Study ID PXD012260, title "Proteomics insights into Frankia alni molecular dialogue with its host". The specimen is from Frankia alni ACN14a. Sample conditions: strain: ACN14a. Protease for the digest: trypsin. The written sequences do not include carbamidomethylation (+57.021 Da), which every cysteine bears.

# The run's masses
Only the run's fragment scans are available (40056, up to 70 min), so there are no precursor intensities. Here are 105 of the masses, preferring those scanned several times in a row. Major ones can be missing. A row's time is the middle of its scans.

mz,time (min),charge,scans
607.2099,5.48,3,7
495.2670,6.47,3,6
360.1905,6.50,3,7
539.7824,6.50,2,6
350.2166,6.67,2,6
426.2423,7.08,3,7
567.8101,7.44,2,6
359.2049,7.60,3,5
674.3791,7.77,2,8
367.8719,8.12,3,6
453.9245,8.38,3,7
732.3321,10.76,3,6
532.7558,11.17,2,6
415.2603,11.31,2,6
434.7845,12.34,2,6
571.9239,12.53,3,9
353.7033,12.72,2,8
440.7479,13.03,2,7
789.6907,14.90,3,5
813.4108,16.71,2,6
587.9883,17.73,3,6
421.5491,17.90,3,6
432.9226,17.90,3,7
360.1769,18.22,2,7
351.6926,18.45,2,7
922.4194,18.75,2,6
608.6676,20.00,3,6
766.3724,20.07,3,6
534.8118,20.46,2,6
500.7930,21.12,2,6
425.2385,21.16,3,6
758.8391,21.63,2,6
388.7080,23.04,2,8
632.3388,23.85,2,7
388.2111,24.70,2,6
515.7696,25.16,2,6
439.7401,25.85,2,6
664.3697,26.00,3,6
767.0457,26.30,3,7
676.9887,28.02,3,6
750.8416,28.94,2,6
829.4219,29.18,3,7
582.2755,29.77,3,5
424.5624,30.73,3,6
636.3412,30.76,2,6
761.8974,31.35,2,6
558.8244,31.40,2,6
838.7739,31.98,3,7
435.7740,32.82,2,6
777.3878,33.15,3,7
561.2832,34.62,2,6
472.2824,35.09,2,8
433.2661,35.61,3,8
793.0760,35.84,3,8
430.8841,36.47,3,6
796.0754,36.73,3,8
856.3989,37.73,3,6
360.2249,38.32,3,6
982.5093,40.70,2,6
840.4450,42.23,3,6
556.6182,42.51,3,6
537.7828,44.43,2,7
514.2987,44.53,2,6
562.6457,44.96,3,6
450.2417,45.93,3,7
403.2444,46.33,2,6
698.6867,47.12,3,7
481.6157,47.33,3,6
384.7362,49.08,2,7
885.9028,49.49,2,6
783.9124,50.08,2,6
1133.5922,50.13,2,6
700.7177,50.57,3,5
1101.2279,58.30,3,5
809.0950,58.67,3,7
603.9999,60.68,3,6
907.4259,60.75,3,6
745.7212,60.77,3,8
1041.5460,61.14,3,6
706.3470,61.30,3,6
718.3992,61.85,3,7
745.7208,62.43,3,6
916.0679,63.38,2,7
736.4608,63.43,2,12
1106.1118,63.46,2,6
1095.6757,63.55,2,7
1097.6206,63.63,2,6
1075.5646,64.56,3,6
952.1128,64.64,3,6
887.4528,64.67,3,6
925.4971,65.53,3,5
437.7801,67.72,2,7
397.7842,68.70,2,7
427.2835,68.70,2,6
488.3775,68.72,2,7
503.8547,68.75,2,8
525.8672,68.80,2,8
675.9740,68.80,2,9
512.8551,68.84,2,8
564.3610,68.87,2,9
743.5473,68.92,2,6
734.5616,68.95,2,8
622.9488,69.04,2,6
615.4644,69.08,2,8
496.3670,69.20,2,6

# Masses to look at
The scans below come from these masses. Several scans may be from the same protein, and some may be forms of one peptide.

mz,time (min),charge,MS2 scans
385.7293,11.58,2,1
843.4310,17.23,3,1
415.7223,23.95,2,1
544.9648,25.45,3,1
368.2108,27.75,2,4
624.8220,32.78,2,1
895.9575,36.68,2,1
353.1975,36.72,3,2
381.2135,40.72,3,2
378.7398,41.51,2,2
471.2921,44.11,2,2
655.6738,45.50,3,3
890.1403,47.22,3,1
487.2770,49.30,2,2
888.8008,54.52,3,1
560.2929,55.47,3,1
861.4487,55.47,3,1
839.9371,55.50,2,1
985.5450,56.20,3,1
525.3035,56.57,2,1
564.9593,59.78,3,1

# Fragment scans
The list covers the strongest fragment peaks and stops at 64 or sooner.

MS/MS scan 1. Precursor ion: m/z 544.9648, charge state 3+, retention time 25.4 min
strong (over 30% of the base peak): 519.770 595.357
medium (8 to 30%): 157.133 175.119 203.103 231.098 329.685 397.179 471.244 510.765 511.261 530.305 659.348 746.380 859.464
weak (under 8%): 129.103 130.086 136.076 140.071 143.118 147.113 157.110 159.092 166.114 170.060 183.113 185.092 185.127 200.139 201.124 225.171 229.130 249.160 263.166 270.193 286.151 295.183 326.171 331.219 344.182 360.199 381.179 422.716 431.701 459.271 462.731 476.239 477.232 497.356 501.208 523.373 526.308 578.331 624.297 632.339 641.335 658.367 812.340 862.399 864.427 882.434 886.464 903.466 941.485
Assignment: RIPLDPPGEPTERR
Confidence: 99%
Close rivals: -
From: 4-alpha-glucanotransferase (malQ, Q0RPM8)
Fragment assignments:
175.119: y1
331.219: y2
166.114: y2++
658.367: y5
329.685: y5++
422.716: y7++
941.485: y8
471.244: y8++
519.770: y9++
270.193: b2
595.357: b5
157.110: y1-H2O
641.335: y5-NH3
462.731: y8-NH3++
510.765: y9-H2O++
511.261: y9-NH3++
578.331: b5-NH3
203.103: int TE-CO
231.098: int TE
286.151: int ER
326.171: int PLD
381.179: int PPGE

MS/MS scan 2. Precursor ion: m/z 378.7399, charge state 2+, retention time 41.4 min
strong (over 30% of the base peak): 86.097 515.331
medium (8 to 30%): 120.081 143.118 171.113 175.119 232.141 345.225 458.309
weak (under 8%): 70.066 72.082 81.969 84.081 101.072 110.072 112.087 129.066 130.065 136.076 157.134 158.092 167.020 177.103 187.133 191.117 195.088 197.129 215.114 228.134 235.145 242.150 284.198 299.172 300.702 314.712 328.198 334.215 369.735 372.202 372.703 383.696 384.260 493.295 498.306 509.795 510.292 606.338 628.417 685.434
Assignment: AGLGLLGR
Confidence: 99%
Close rivals: -
From: 4-alpha-glucanotransferase (malQ, Q0RPM8)
Fragment assignments:
175.119: y1
232.141: y2
345.225: y3
458.309: y4
515.331: y5
628.417: y6
314.712: y6++
685.434: y7
129.066: b2
242.150: b3
299.172: b4
158.092: y1-NH3
215.114: y2-NH3
328.198: y3-NH3
498.306: y5-NH3
101.072: a2
369.735: parent-H2O++
143.118: int GL-CO
171.113: int GL
228.134: int GLG
284.198: int LGL
86.097: Imm-L/I
112.087: Imm-R-NH3

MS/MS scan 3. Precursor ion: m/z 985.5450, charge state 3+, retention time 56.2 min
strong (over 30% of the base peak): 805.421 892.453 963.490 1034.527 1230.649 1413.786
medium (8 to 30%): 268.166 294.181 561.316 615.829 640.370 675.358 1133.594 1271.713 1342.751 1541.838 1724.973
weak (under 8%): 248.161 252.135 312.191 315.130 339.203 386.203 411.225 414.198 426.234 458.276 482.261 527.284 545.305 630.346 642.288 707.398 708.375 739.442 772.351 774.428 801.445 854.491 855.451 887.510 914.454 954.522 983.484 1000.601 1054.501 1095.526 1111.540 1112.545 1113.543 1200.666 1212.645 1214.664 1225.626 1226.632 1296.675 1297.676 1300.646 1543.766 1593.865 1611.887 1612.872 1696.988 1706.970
Assignment: AGADVLLVNPLHAAAPTLPVAASPYSPVSR
Confidence: 99%
Close rivals: -
From: 4-alpha-glucanotransferase (malQ, Q0RPM8)
Fragment assignments:
458.276: y4
545.305: y5
708.375: y6
805.421: y7
892.453: y8
963.490: y9
1034.527: y10
1133.594: y11
1230.649: y12
615.829: y12++
1541.838: y15
1612.872: y16
1214.664: y24++
315.130: b4
414.198: b5
527.284: b6
640.370: b7
739.442: b8
1200.666: b12
1271.713: b13
1342.751: b14
1413.786: b15
707.398: b15++
1611.887: b17
1724.973: b18
1212.645: y12-H2O
1593.865: b17-H2O
1706.970: b18-H2O
386.203: a5
1696.988: a18
268.166: int PVA
294.181: int PTL-H2O
312.191: int PTL
339.203: int PVAA
426.234: int PVAAS
561.316: int PLHAAA

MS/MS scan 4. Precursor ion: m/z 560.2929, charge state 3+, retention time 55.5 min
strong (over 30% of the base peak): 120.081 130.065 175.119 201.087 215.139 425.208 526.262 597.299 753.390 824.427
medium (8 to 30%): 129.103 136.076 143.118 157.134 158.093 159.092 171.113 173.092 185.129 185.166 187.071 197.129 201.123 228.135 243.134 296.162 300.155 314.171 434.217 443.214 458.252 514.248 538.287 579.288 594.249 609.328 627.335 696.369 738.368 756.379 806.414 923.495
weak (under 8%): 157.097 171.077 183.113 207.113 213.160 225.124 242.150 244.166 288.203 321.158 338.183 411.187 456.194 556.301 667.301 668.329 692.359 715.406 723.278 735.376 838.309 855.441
Assignment: ELAELAEVAGVATSYR
Confidence: 99%
Close rivals: -
From: 4-alpha-glucanotransferase (malQ, Q0RPM8)
Fragment assignments:
175.119: y1
338.183: y2
526.262: y4
597.299: y5
696.369: y6
753.390: y7
824.427: y8
923.495: y9
243.134: b2
314.171: b3
443.214: b4
556.301: b5
627.335: b6
756.379: b7
855.441: b8
158.093: y1-NH3
321.158: y2-NH3
579.288: y5-H2O
735.376: y7-H2O
806.414: y8-H2O
225.124: b2-H2O
296.162: b3-H2O
538.287: b5-H2O
609.328: b6-H2O
738.368: b7-H2O
215.139: a2
129.103: int GV-CO
143.118: int VA-CO
157.097: int GV
157.134: int LA-CO
171.113: int VA
173.092: int AT
185.129: int LA
201.087: int AE
228.135: int VAG
300.155: int AEV
136.076: Imm-Y

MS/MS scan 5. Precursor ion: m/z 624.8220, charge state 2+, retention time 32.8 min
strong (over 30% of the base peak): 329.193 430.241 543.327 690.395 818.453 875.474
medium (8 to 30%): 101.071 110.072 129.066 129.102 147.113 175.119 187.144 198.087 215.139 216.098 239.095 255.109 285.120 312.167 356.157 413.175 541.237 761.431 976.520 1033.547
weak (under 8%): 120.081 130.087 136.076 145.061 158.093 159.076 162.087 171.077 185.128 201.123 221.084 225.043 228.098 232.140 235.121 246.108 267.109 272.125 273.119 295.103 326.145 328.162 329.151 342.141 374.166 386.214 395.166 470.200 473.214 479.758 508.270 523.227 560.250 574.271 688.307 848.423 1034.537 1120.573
Assignment: GASGTGGAFLTPGR
Confidence: 99%
Close rivals: -
From: 4-alpha-glucanotransferase (malQ, Q0RPM8)
Fragment assignments:
175.119: y1
232.140: y2
329.193: y3
430.241: y4
543.327: y5
690.395: y6
761.431: y7
818.453: y8
875.474: y9
976.520: y10
1033.547: y11
1120.573: y12
129.066: b2
216.098: b3
273.119: b4
374.166: b5
158.093: y1-NH3
312.167: y3-NH3
479.758: y10-H2O++
508.270: y11-H2O++
198.087: b3-H2O
255.109: b4-H2O
356.157: b5-H2O
413.175: b6-H2O
470.200: b7-H2O
541.237: b8-H2O
688.307: b9-H2O
101.071: a2
145.061: int SG
159.076: int AS
187.144: int LT-CO
215.139: int LT
228.098: int SGT-H2O
246.108: int SGT
120.081: Imm-F

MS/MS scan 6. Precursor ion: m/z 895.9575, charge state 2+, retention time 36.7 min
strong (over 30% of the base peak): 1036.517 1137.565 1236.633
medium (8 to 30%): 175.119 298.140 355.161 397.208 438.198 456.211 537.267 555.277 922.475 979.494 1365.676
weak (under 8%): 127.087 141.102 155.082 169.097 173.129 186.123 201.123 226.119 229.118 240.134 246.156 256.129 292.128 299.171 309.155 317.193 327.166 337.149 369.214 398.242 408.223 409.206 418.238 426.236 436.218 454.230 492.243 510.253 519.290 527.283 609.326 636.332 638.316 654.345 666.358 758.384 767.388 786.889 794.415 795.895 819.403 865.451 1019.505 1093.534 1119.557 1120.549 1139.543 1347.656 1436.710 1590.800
Assignment: VTGPAEVTGGGAQFTTAAR
Confidence: 99%
Close rivals: -
From: 4-alpha-glucanotransferase (malQ, Q0RPM8)
Fragment assignments:
175.119: y1
246.156: y2
317.193: y3
418.238: y4
519.290: y5
666.358: y6
794.415: y7
865.451: y8
922.475: y9
979.494: y10
1036.517: y11
1137.565: y12
1236.633: y13
1365.676: y14
1436.710: y15
767.388: y16++
1590.800: y17
795.895: y17++
201.123: b2
426.236: b5
555.277: b6
654.345: b7
510.253: y11-NH3++
1119.557: y12-H2O
1120.549: y12-NH3
1347.656: y14-H2O
758.384: y16-H2O++
786.889: y17-H2O++
240.134: b3-H2O
408.223: b5-H2O
537.267: b6-H2O
636.332: b7-H2O
173.129: a2
398.242: a5
527.283: a6
127.087: int GP-CO
141.102: int PA-CO
155.082: int GP
169.097: int PA
226.119: int GPA
229.118: int EV
256.129: int TGP
298.140: int PAE
327.166: int TGPA
355.161: int GPAE
397.208: int PAEV

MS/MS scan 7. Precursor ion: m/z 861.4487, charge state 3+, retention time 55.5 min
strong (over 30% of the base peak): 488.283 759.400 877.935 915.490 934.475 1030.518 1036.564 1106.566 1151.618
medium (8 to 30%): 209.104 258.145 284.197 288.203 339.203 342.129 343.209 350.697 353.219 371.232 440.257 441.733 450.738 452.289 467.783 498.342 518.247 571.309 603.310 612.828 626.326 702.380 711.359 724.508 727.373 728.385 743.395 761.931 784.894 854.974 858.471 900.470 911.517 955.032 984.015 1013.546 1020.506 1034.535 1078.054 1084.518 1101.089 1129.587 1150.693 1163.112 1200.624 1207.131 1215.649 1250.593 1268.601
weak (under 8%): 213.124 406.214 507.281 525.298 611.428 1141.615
Assignment: TGVLGSTVLWFEQDDAGRPLPPAR
Confidence: 99%
Close rivals: -
From: 4-alpha-glucanotransferase (malQ, Q0RPM8)
Fragment assignments:
343.209: y3
440.257: y4
467.783: y9++
525.298: y10++
711.359: y13++
784.894: y14++
877.935: y15++
934.475: y16++
984.015: y17++
1034.535: y18++
1078.054: y19++
1106.566: y20++
1163.112: y21++
258.145: b3
371.232: b4
353.219: b4-H2O

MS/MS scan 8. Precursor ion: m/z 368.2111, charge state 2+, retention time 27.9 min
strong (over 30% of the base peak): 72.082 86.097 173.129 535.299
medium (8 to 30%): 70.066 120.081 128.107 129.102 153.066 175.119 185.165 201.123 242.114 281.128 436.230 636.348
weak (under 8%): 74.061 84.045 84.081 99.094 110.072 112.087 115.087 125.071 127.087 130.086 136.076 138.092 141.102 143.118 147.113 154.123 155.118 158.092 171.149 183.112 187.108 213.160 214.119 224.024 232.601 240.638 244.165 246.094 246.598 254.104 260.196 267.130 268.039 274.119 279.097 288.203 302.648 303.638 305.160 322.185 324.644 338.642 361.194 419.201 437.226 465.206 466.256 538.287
Assignment: VLSGFGR
Confidence: 75%
Close rivals: something unlisted (25%)
From: Enoyl-[acyl-carrier-protein] reductase [NADH] (NADH-dependent enoyl-ACP reductase) (FRAAL4522, Q0RH69), if the peptide is right
Fragment assignments:
175.119: y1
436.230: y4
636.348: y6
213.160: b2
158.092: y1-NH3
419.201: y4-NH3
185.165: a2
173.129: int LS-CO
183.112: int LS-H2O
201.123: int LS
72.082: Imm-V
86.097: Imm-L/I
112.087: Imm-R-NH3
120.081: Imm-F

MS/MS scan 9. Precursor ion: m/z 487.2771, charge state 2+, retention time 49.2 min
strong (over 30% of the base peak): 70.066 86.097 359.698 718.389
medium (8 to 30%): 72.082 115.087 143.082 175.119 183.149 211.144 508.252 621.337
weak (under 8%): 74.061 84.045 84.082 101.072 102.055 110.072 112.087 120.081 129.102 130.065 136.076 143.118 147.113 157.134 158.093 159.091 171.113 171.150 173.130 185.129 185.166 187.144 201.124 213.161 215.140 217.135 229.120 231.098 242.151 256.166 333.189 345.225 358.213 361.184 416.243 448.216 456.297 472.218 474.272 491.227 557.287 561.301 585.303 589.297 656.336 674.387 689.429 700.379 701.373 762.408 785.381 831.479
Assignment: AALPLFGER
Confidence: 99%
Close rivals: -
From: Enoyl-[acyl-carrier-protein] reductase [NADH] (NADH-dependent enoyl-ACP reductase) (FRAAL4522, Q0RH69)
Fragment assignments:
175.119: y1
361.184: y3
508.252: y4
621.337: y5
718.389: y6
359.698: y6++
831.479: y7
416.243: y7++
143.082: b2
256.166: b3
158.093: y1-NH3
491.227: y4-NH3
700.379: y6-H2O
115.087: a2
157.134: int AL-CO
183.149: int LP-CO
185.129: int AL
211.144: int LP
358.213: int PLF
70.066: Imm-P
84.045: Imm-E-H2O
86.097: Imm-L/I
102.055: Imm-E
112.087: Imm-R-NH3
120.081: Imm-F
Likely interfering peptide: DRAELAELLDTGR (3+), giving y3 333.189, y4 448.216, b4 472.218, y5 561.301, b5 585.303, b6 656.336, y6 674.387, b7 785.381

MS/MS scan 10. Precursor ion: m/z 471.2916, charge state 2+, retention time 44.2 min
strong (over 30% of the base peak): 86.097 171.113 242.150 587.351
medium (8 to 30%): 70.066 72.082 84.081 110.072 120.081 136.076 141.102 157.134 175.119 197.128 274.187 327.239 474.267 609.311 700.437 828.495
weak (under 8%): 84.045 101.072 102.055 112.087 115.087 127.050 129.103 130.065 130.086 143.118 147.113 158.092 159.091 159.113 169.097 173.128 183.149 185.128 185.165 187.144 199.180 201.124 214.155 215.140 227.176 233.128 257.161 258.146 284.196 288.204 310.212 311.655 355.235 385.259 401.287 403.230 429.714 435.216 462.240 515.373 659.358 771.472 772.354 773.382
Assignment: LGALLAEVR
Confidence: 99%
Close rivals: -
From: 4-alpha-glucanotransferase (malQ, Q0RPM8)
Fragment assignments:
175.119: y1
274.187: y2
403.230: y3
474.267: y4
587.351: y5
700.437: y6
771.472: y7
828.495: y8
171.113: b2
242.150: b3
355.235: b4
158.092: y1-NH3
257.161: y2-NH3
143.118: a2
214.155: a3
327.239: a4
157.134: int AL-CO
185.128: int AL
199.180: int LL-CO
227.176: int LL
72.082: Imm-V
84.045: Imm-E-H2O
86.097: Imm-L/I
102.055: Imm-E
112.087: Imm-R-NH3

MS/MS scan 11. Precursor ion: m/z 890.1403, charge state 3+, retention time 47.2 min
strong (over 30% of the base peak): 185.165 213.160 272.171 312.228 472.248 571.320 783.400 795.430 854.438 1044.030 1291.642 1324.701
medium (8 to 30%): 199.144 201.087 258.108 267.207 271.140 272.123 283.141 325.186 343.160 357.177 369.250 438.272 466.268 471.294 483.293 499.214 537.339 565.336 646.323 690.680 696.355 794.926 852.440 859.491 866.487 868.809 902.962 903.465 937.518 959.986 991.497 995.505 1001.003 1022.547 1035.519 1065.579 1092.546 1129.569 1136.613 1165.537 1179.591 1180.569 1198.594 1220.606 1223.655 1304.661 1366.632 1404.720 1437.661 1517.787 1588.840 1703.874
Assignment: VLVVGNPANTNALIAQTHAPDVPAER selected as M+1
Confidence: 90%
Close rivals: -
From: Malate dehydrogenase (mdh, Q0RE66)
Fragment assignments:
472.248: y4
571.320: y5
783.400: y7
854.438: y8
991.497: y9
1092.546: y10
1220.606: y11
1291.642: y12
646.323: y12++
1404.720: y13
1588.840: y15
794.926: y15++
213.160: b2
312.228: b3
565.336: b6-NH3
185.165: a2
199.144: int VV
201.087: int AE
271.140: int VGN
283.141: int NPA
369.250: int LVVG
795.430: y15++ iso1

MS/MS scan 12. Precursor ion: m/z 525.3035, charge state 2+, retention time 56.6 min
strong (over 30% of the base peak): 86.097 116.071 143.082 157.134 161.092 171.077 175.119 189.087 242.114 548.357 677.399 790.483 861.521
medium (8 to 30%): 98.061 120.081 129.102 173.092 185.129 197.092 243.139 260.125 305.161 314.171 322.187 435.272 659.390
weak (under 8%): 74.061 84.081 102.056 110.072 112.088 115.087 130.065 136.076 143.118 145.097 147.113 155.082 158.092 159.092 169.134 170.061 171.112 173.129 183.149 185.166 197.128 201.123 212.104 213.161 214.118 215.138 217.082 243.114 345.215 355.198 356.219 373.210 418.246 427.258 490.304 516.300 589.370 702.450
Assignment: STALELLFR
Confidence: 99%
Close rivals: -
From: 4-alpha-glucanotransferase (malQ, Q0RPM8)
Fragment assignments:
175.119: y1
322.187: y2
435.272: y3
548.357: y4
677.399: y5
790.483: y6
861.521: y7
189.087: b2
260.125: b3
373.210: b4
158.092: y1-NH3
305.161: y2-NH3
418.246: y3-NH3
659.390: y5-H2O
171.077: b2-H2O
242.114: b3-H2O
355.198: b4-H2O
161.092: a2
345.215: a4
516.300: parent-H2O++
145.097: int TA-CO
155.082: int TA-H2O
157.134: int AL-CO
173.092: int TA
185.129: int AL
314.171: int ALE
356.219: int LEL
427.258: int ALEL
74.061: Imm-T
86.097: Imm-L/I
102.056: Imm-E
112.088: Imm-R-NH3
120.081: Imm-F

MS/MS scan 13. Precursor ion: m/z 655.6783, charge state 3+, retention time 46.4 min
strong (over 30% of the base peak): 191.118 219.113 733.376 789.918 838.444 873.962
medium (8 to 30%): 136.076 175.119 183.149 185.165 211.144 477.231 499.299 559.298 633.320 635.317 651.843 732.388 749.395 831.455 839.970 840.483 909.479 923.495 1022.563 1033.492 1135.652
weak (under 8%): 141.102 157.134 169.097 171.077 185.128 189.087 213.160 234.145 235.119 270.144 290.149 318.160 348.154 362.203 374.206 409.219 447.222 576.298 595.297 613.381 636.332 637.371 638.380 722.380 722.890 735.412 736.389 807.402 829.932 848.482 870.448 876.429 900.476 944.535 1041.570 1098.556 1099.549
Assignment: FAAPLYLRPEATPEYAR
Confidence: 99%
Close rivals: -
From: 4-alpha-glucanotransferase (malQ, Q0RPM8)
Fragment assignments:
175.119: y1
409.219: y3
635.317: y5
318.160: y5++
807.402: y7
1033.492: y9
595.297: y10++
651.843: y11++
733.376: y12++
789.918: y13++
838.444: y14++
559.298: y14+++
873.962: y15++
909.479: y16++
219.113: b2
290.149: b3
829.932: y14-NH3++
900.476: y16-H2O++
191.118: a2
141.102: int AP-CO
169.097: int AP
183.149: int PL-CO
211.144: int PL
270.144: int ATP
374.206: int PLY
136.076: Imm-Y

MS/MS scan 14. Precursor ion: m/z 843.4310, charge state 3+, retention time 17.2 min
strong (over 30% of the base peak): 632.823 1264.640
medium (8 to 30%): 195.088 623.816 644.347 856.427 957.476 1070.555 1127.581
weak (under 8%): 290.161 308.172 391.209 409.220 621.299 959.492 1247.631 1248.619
Assignment: AEVPSAVWTPEPPGPQDPGERRR
Confidence: 15%
Close rivals: VRLM[Oxidation]QPDPTESEIALLERMQR (10%); something unlisted (75%)
From: Luciferase-family oxidoreductase (FRAAL0385, Q0RTN7), if the peptide is right
Fragment assignments, assuming the first:
632.823: y11++
1264.640: b12
1247.631: y11-NH3
623.816: y11-H2O++

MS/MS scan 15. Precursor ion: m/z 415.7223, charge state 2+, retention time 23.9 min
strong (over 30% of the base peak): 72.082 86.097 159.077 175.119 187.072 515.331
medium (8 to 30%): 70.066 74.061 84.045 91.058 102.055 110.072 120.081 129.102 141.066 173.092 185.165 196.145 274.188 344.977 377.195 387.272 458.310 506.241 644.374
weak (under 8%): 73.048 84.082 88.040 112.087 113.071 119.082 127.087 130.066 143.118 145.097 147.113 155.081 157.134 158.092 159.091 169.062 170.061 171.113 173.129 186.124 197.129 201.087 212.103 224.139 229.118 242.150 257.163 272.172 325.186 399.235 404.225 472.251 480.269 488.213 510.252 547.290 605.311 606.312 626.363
Assignment: DAEGALVR
Confidence: 99%
Close rivals: -
From: 4-alpha-glucanotransferase (malQ, Q0RPM8)
Fragment assignments:
175.119: y1
274.188: y2
387.272: y3
458.310: y4
515.331: y5
644.374: y6
187.072: b2
158.092: y1-NH3
257.163: y2-NH3
626.363: y6-H2O
169.062: b2-H2O
88.040: a1
159.077: a2
173.092: int AE-CO
201.087: int AE
242.150: int GAL
72.082: Imm-V
84.045: Imm-E-H2O
86.097: Imm-L/I
102.055: Imm-E
112.087: Imm-R-NH3

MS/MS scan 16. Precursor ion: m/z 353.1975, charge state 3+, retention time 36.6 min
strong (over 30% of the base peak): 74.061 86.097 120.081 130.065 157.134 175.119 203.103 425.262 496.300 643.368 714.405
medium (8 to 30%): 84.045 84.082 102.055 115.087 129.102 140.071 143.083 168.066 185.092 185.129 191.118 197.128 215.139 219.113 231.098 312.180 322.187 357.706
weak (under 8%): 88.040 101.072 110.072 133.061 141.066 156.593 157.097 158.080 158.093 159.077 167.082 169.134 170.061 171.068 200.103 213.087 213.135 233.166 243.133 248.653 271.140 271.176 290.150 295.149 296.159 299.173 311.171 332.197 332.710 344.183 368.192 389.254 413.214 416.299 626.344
Assignment: TELAFALHR
Confidence: 99%
Close rivals: -
From: 4-alpha-glucanotransferase (malQ, Q0RPM8)
Fragment assignments:
175.119: y1
312.180: y2
156.593: y2++
425.262: y3
213.135: y3++
496.300: y4
248.653: y4++
643.368: y5
322.187: y5++
714.405: y6
357.706: y6++
231.098: b2
344.183: b3
158.093: y1-NH3
295.149: y2-NH3
626.344: y5-NH3
213.087: b2-H2O
74.061: a1
203.103: a2
157.134: int LA-CO
185.129: int LA
191.118: int AF-CO
215.139: int EL-CO
219.113: int AF
243.133: int EL
290.150: int AFA
332.197: int LAF
84.045: Imm-E-H2O
86.097: Imm-L/I
102.055: Imm-E
110.072: Imm-H
120.081: Imm-F

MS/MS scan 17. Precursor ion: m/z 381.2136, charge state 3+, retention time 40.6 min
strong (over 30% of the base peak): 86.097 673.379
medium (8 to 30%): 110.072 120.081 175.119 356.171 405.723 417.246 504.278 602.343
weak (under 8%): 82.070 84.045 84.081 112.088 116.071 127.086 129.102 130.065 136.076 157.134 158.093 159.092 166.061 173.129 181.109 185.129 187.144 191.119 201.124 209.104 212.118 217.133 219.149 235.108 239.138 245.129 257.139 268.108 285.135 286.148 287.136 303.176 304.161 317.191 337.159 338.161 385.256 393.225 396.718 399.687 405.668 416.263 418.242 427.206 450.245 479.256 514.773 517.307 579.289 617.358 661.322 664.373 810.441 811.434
Assignment: IAFHAWLQR
Confidence: 99%
Close rivals: -
From: 4-alpha-glucanotransferase (malQ, Q0RPM8)
Fragment assignments:
175.119: y1
303.176: y2
416.263: y3
602.343: y4
673.379: y5
810.441: y6
405.723: y6++
479.256: y7++
514.773: y8++
185.129: b2
158.093: y1-NH3
286.148: y2-NH3
157.134: a2
181.109: int HA-CO
209.104: int HA
257.139: int FH-CO
285.135: int FH
356.171: int AFH
84.045: Imm-Q-NH3
86.097: Imm-L/I
110.072: Imm-H
112.088: Imm-R-NH3
120.081: Imm-F
159.092: Imm-W

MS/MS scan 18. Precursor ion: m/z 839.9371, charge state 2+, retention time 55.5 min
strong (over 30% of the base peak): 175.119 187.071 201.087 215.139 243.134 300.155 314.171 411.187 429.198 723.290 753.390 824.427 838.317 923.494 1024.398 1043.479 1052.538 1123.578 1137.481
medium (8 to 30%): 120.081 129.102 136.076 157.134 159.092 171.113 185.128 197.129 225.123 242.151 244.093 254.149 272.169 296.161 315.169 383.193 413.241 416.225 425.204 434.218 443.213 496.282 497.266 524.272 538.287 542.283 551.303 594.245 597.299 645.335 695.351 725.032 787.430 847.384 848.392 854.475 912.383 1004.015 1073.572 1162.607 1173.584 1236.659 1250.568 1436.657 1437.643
The same neutral mass as scan 4, in a different charge state and at about the same time. Recurring here: scan 4's b2, b3, b4, y1, y5, y7, y8 and y9.
Assignment: ELAELAEVAGVATSYR
Confidence: 99%
Close rivals: -
From: 4-alpha-glucanotransferase (malQ, Q0RPM8)
Fragment assignments:
175.119: y1
597.299: y5
753.390: y7
824.427: y8
923.494: y9
1052.538: y10
1123.578: y11
1236.659: y12
243.134: b2
314.171: b3
443.213: b4
225.123: b2-H2O
296.161: b3-H2O
425.204: b4-H2O
538.287: b5-H2O
215.139: a2
413.241: int LAEV
136.076: Imm-Y
Likely interfering peptide: ELGEILWDECGMAR (2+), giving b3 300.155, b4 429.198, y4 434.218, b5 542.283, y5 594.245, y6 723.290, y7 838.317, y8 1024.398, y9 1137.481, y10 1250.568

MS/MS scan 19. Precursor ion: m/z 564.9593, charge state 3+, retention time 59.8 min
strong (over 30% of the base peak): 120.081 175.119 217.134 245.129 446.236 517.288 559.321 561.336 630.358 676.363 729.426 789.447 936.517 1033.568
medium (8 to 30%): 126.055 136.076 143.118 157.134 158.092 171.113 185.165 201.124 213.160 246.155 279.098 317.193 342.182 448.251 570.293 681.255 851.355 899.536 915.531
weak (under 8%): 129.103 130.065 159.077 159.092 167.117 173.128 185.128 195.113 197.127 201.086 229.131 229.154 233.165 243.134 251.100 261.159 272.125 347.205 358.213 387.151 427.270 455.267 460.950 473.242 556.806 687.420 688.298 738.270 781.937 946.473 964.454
Assignment: YDAEAMLGLVALEAAR
Confidence: 99%
Close rivals: -
From: 4-alpha-glucanotransferase (malQ, Q0RPM8)
Fragment assignments:
175.119: y1
246.155: y2
317.193: y3
446.236: y4
559.321: y5
630.358: y6
729.426: y7
899.536: y9
279.098: b2
681.255: b6
851.355: b8
964.454: b9
158.092: y1-NH3
229.131: y2-NH3
251.100: a2
272.125: int AEA
387.151: int DAEA
136.076: Imm-Y

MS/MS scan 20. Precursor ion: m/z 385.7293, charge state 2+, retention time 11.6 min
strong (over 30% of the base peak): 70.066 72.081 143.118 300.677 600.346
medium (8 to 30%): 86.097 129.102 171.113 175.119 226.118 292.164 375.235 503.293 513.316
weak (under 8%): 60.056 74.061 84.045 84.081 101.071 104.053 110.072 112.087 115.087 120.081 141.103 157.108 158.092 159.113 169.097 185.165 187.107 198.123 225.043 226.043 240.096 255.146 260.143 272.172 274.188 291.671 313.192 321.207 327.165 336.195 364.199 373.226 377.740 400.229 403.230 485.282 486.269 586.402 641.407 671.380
Assignment: VAPQTVR
Confidence: 99%
Close rivals: -
From: 4-alpha-glucanotransferase (malQ, Q0RPM8)
Fragment assignments:
175.119: y1
274.188: y2
375.235: y3
503.293: y4
600.346: y5
300.677: y5++
671.380: y6
336.195: y6++
171.113: b2
157.108: y1-H2O
158.092: y1-NH3
485.282: y4-H2O
486.269: y4-NH3
291.671: y5-H2O++
292.164: y5-NH3++
143.118: a2
141.103: int AP-CO
169.097: int AP
198.123: int PQ-CO
226.118: int PQ
327.165: int PQT
70.066: Imm-P
72.081: Imm-V
74.061: Imm-T
84.045: Imm-Q-NH3
101.071: Imm-Q
112.087: Imm-R-NH3

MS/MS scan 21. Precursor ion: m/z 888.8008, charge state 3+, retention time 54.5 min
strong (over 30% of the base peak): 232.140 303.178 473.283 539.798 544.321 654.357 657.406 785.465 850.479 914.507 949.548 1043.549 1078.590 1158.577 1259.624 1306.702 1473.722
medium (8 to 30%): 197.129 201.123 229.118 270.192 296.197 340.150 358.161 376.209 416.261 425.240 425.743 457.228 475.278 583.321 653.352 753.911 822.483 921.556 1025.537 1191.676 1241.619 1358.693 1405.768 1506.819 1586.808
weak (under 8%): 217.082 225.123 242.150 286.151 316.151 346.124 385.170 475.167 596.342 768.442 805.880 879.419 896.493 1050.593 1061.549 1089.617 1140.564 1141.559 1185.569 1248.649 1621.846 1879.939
Assignment: RLPSEAPVVELDVTDEEQLAGLAGR
Confidence: 99%
Close rivals: -
From: Enoyl-[acyl-carrier-protein] reductase [NADH] (NADH-dependent enoyl-ACP reductase) (FRAAL4522, Q0RH69)
Fragment assignments:
232.140: y2
303.178: y3
416.261: y4
473.283: y5
544.321: y6
657.406: y7
785.465: y8
914.507: y9
1043.549: y10
1158.577: y11
1259.624: y12
1358.693: y13
1473.722: y14
1586.808: y15
270.192: b2
583.321: b5
654.357: b6
376.209: b7++
850.479: b8
425.743: b8++
949.548: b9
475.278: b9++
1078.590: b10
539.798: b10++
1191.676: b11
596.342: b11++
1306.702: b12
1405.768: b13
1506.819: b14
753.911: b14++
1621.846: b15
1879.939: b17
286.151: y3-NH3
768.442: y8-NH3
896.493: y9-H2O
1025.537: y10-H2O
1140.564: y11-H2O
1141.559: y11-NH3
1241.619: y12-H2O
822.483: a8
921.556: a9
1050.593: a10
197.129: int PV
201.123: int VT
217.082: int SE
229.118: int VE
242.150: int QL
296.197: int PVV
316.151: int DVT
340.150: int ELD-H2O
346.124: int TDE
358.161: int ELD
385.170: int PSEA
425.240: int PVVE
457.228: int VELD
475.167: int TDEE
653.352: int PVVELD

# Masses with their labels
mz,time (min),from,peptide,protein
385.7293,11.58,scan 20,VAPQTVR,malQ
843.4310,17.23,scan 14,AEVPSAVWTPEPPGPQDPGERRR (only a guess),"Luciferase-family oxidoreductase (Q0RTN7), if the peptide is right"
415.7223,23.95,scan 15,DAEGALVR,malQ
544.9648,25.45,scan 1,RIPLDPPGEPTERR,malQ
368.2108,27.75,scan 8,VLSGFGR (uncertain),"Enoyl-[acyl-carrier-protein] reductase [NADH] (NADH-dependent enoyl-ACP reductase) (Q0RH69), if the peptide is right"
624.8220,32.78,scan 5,GASGTGGAFLTPGR,malQ
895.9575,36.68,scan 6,VTGPAEVTGGGAQFTTAAR,malQ
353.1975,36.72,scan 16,TELAFALHR,malQ
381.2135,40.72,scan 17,IAFHAWLQR,malQ
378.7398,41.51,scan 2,AGLGLLGR,malQ
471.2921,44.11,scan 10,LGALLAEVR,malQ
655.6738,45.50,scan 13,FAAPLYLRPEATPEYAR,malQ
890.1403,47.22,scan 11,VLVVGNPANTNALIAQTHAPDVPAER selected as M+1,mdh
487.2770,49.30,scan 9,AALPLFGER,Enoyl-[acyl-carrier-protein] reductase [NADH] (NADH-dependent enoyl-ACP reductase) (Q0RH69)
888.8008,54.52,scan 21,RLPSEAPVVELDVTDEEQLAGLAGR,Enoyl-[acyl-carrier-protein] reductase [NADH] (NADH-dependent enoyl-ACP reductase) (Q0RH69)
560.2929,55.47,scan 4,ELAELAEVAGVATSYR,malQ
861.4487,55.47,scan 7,TGVLGSTVLWFEQDDAGRPLPPAR,malQ
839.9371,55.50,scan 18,ELAELAEVAGVATSYR,malQ
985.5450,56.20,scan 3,AGADVLLVNPLHAAAPTLPVAASPYSPVSR,malQ
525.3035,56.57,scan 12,STALELLFR,malQ
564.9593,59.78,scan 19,YDAEAMLGLVALEAAR,malQ

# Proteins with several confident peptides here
- Scans 1, 2, 3, 4, 5, 6, 7, 10, 12, 13, 15, 16, 17, 18, 19 and 20: 15 peptides of 4-alpha-glucanotransferase (malQ, Q0RPM8). These scans cover residues 31-61, 125-138, 229-258, 260-276, 312-320, 398-406, 530-545, 569-592, 622-629, 666-693 and 755-777 of its 792 residues.
- Scans 9 and 21: 2 peptides of Enoyl-[acyl-carrier-protein] reductase [NADH] (NADH-dependent enoyl-ACP reductase) (FRAAL4522, Q0RH69). These scans cover residues 19-43 and 96-104 of its 222 residues. Scan 8 may belong here too.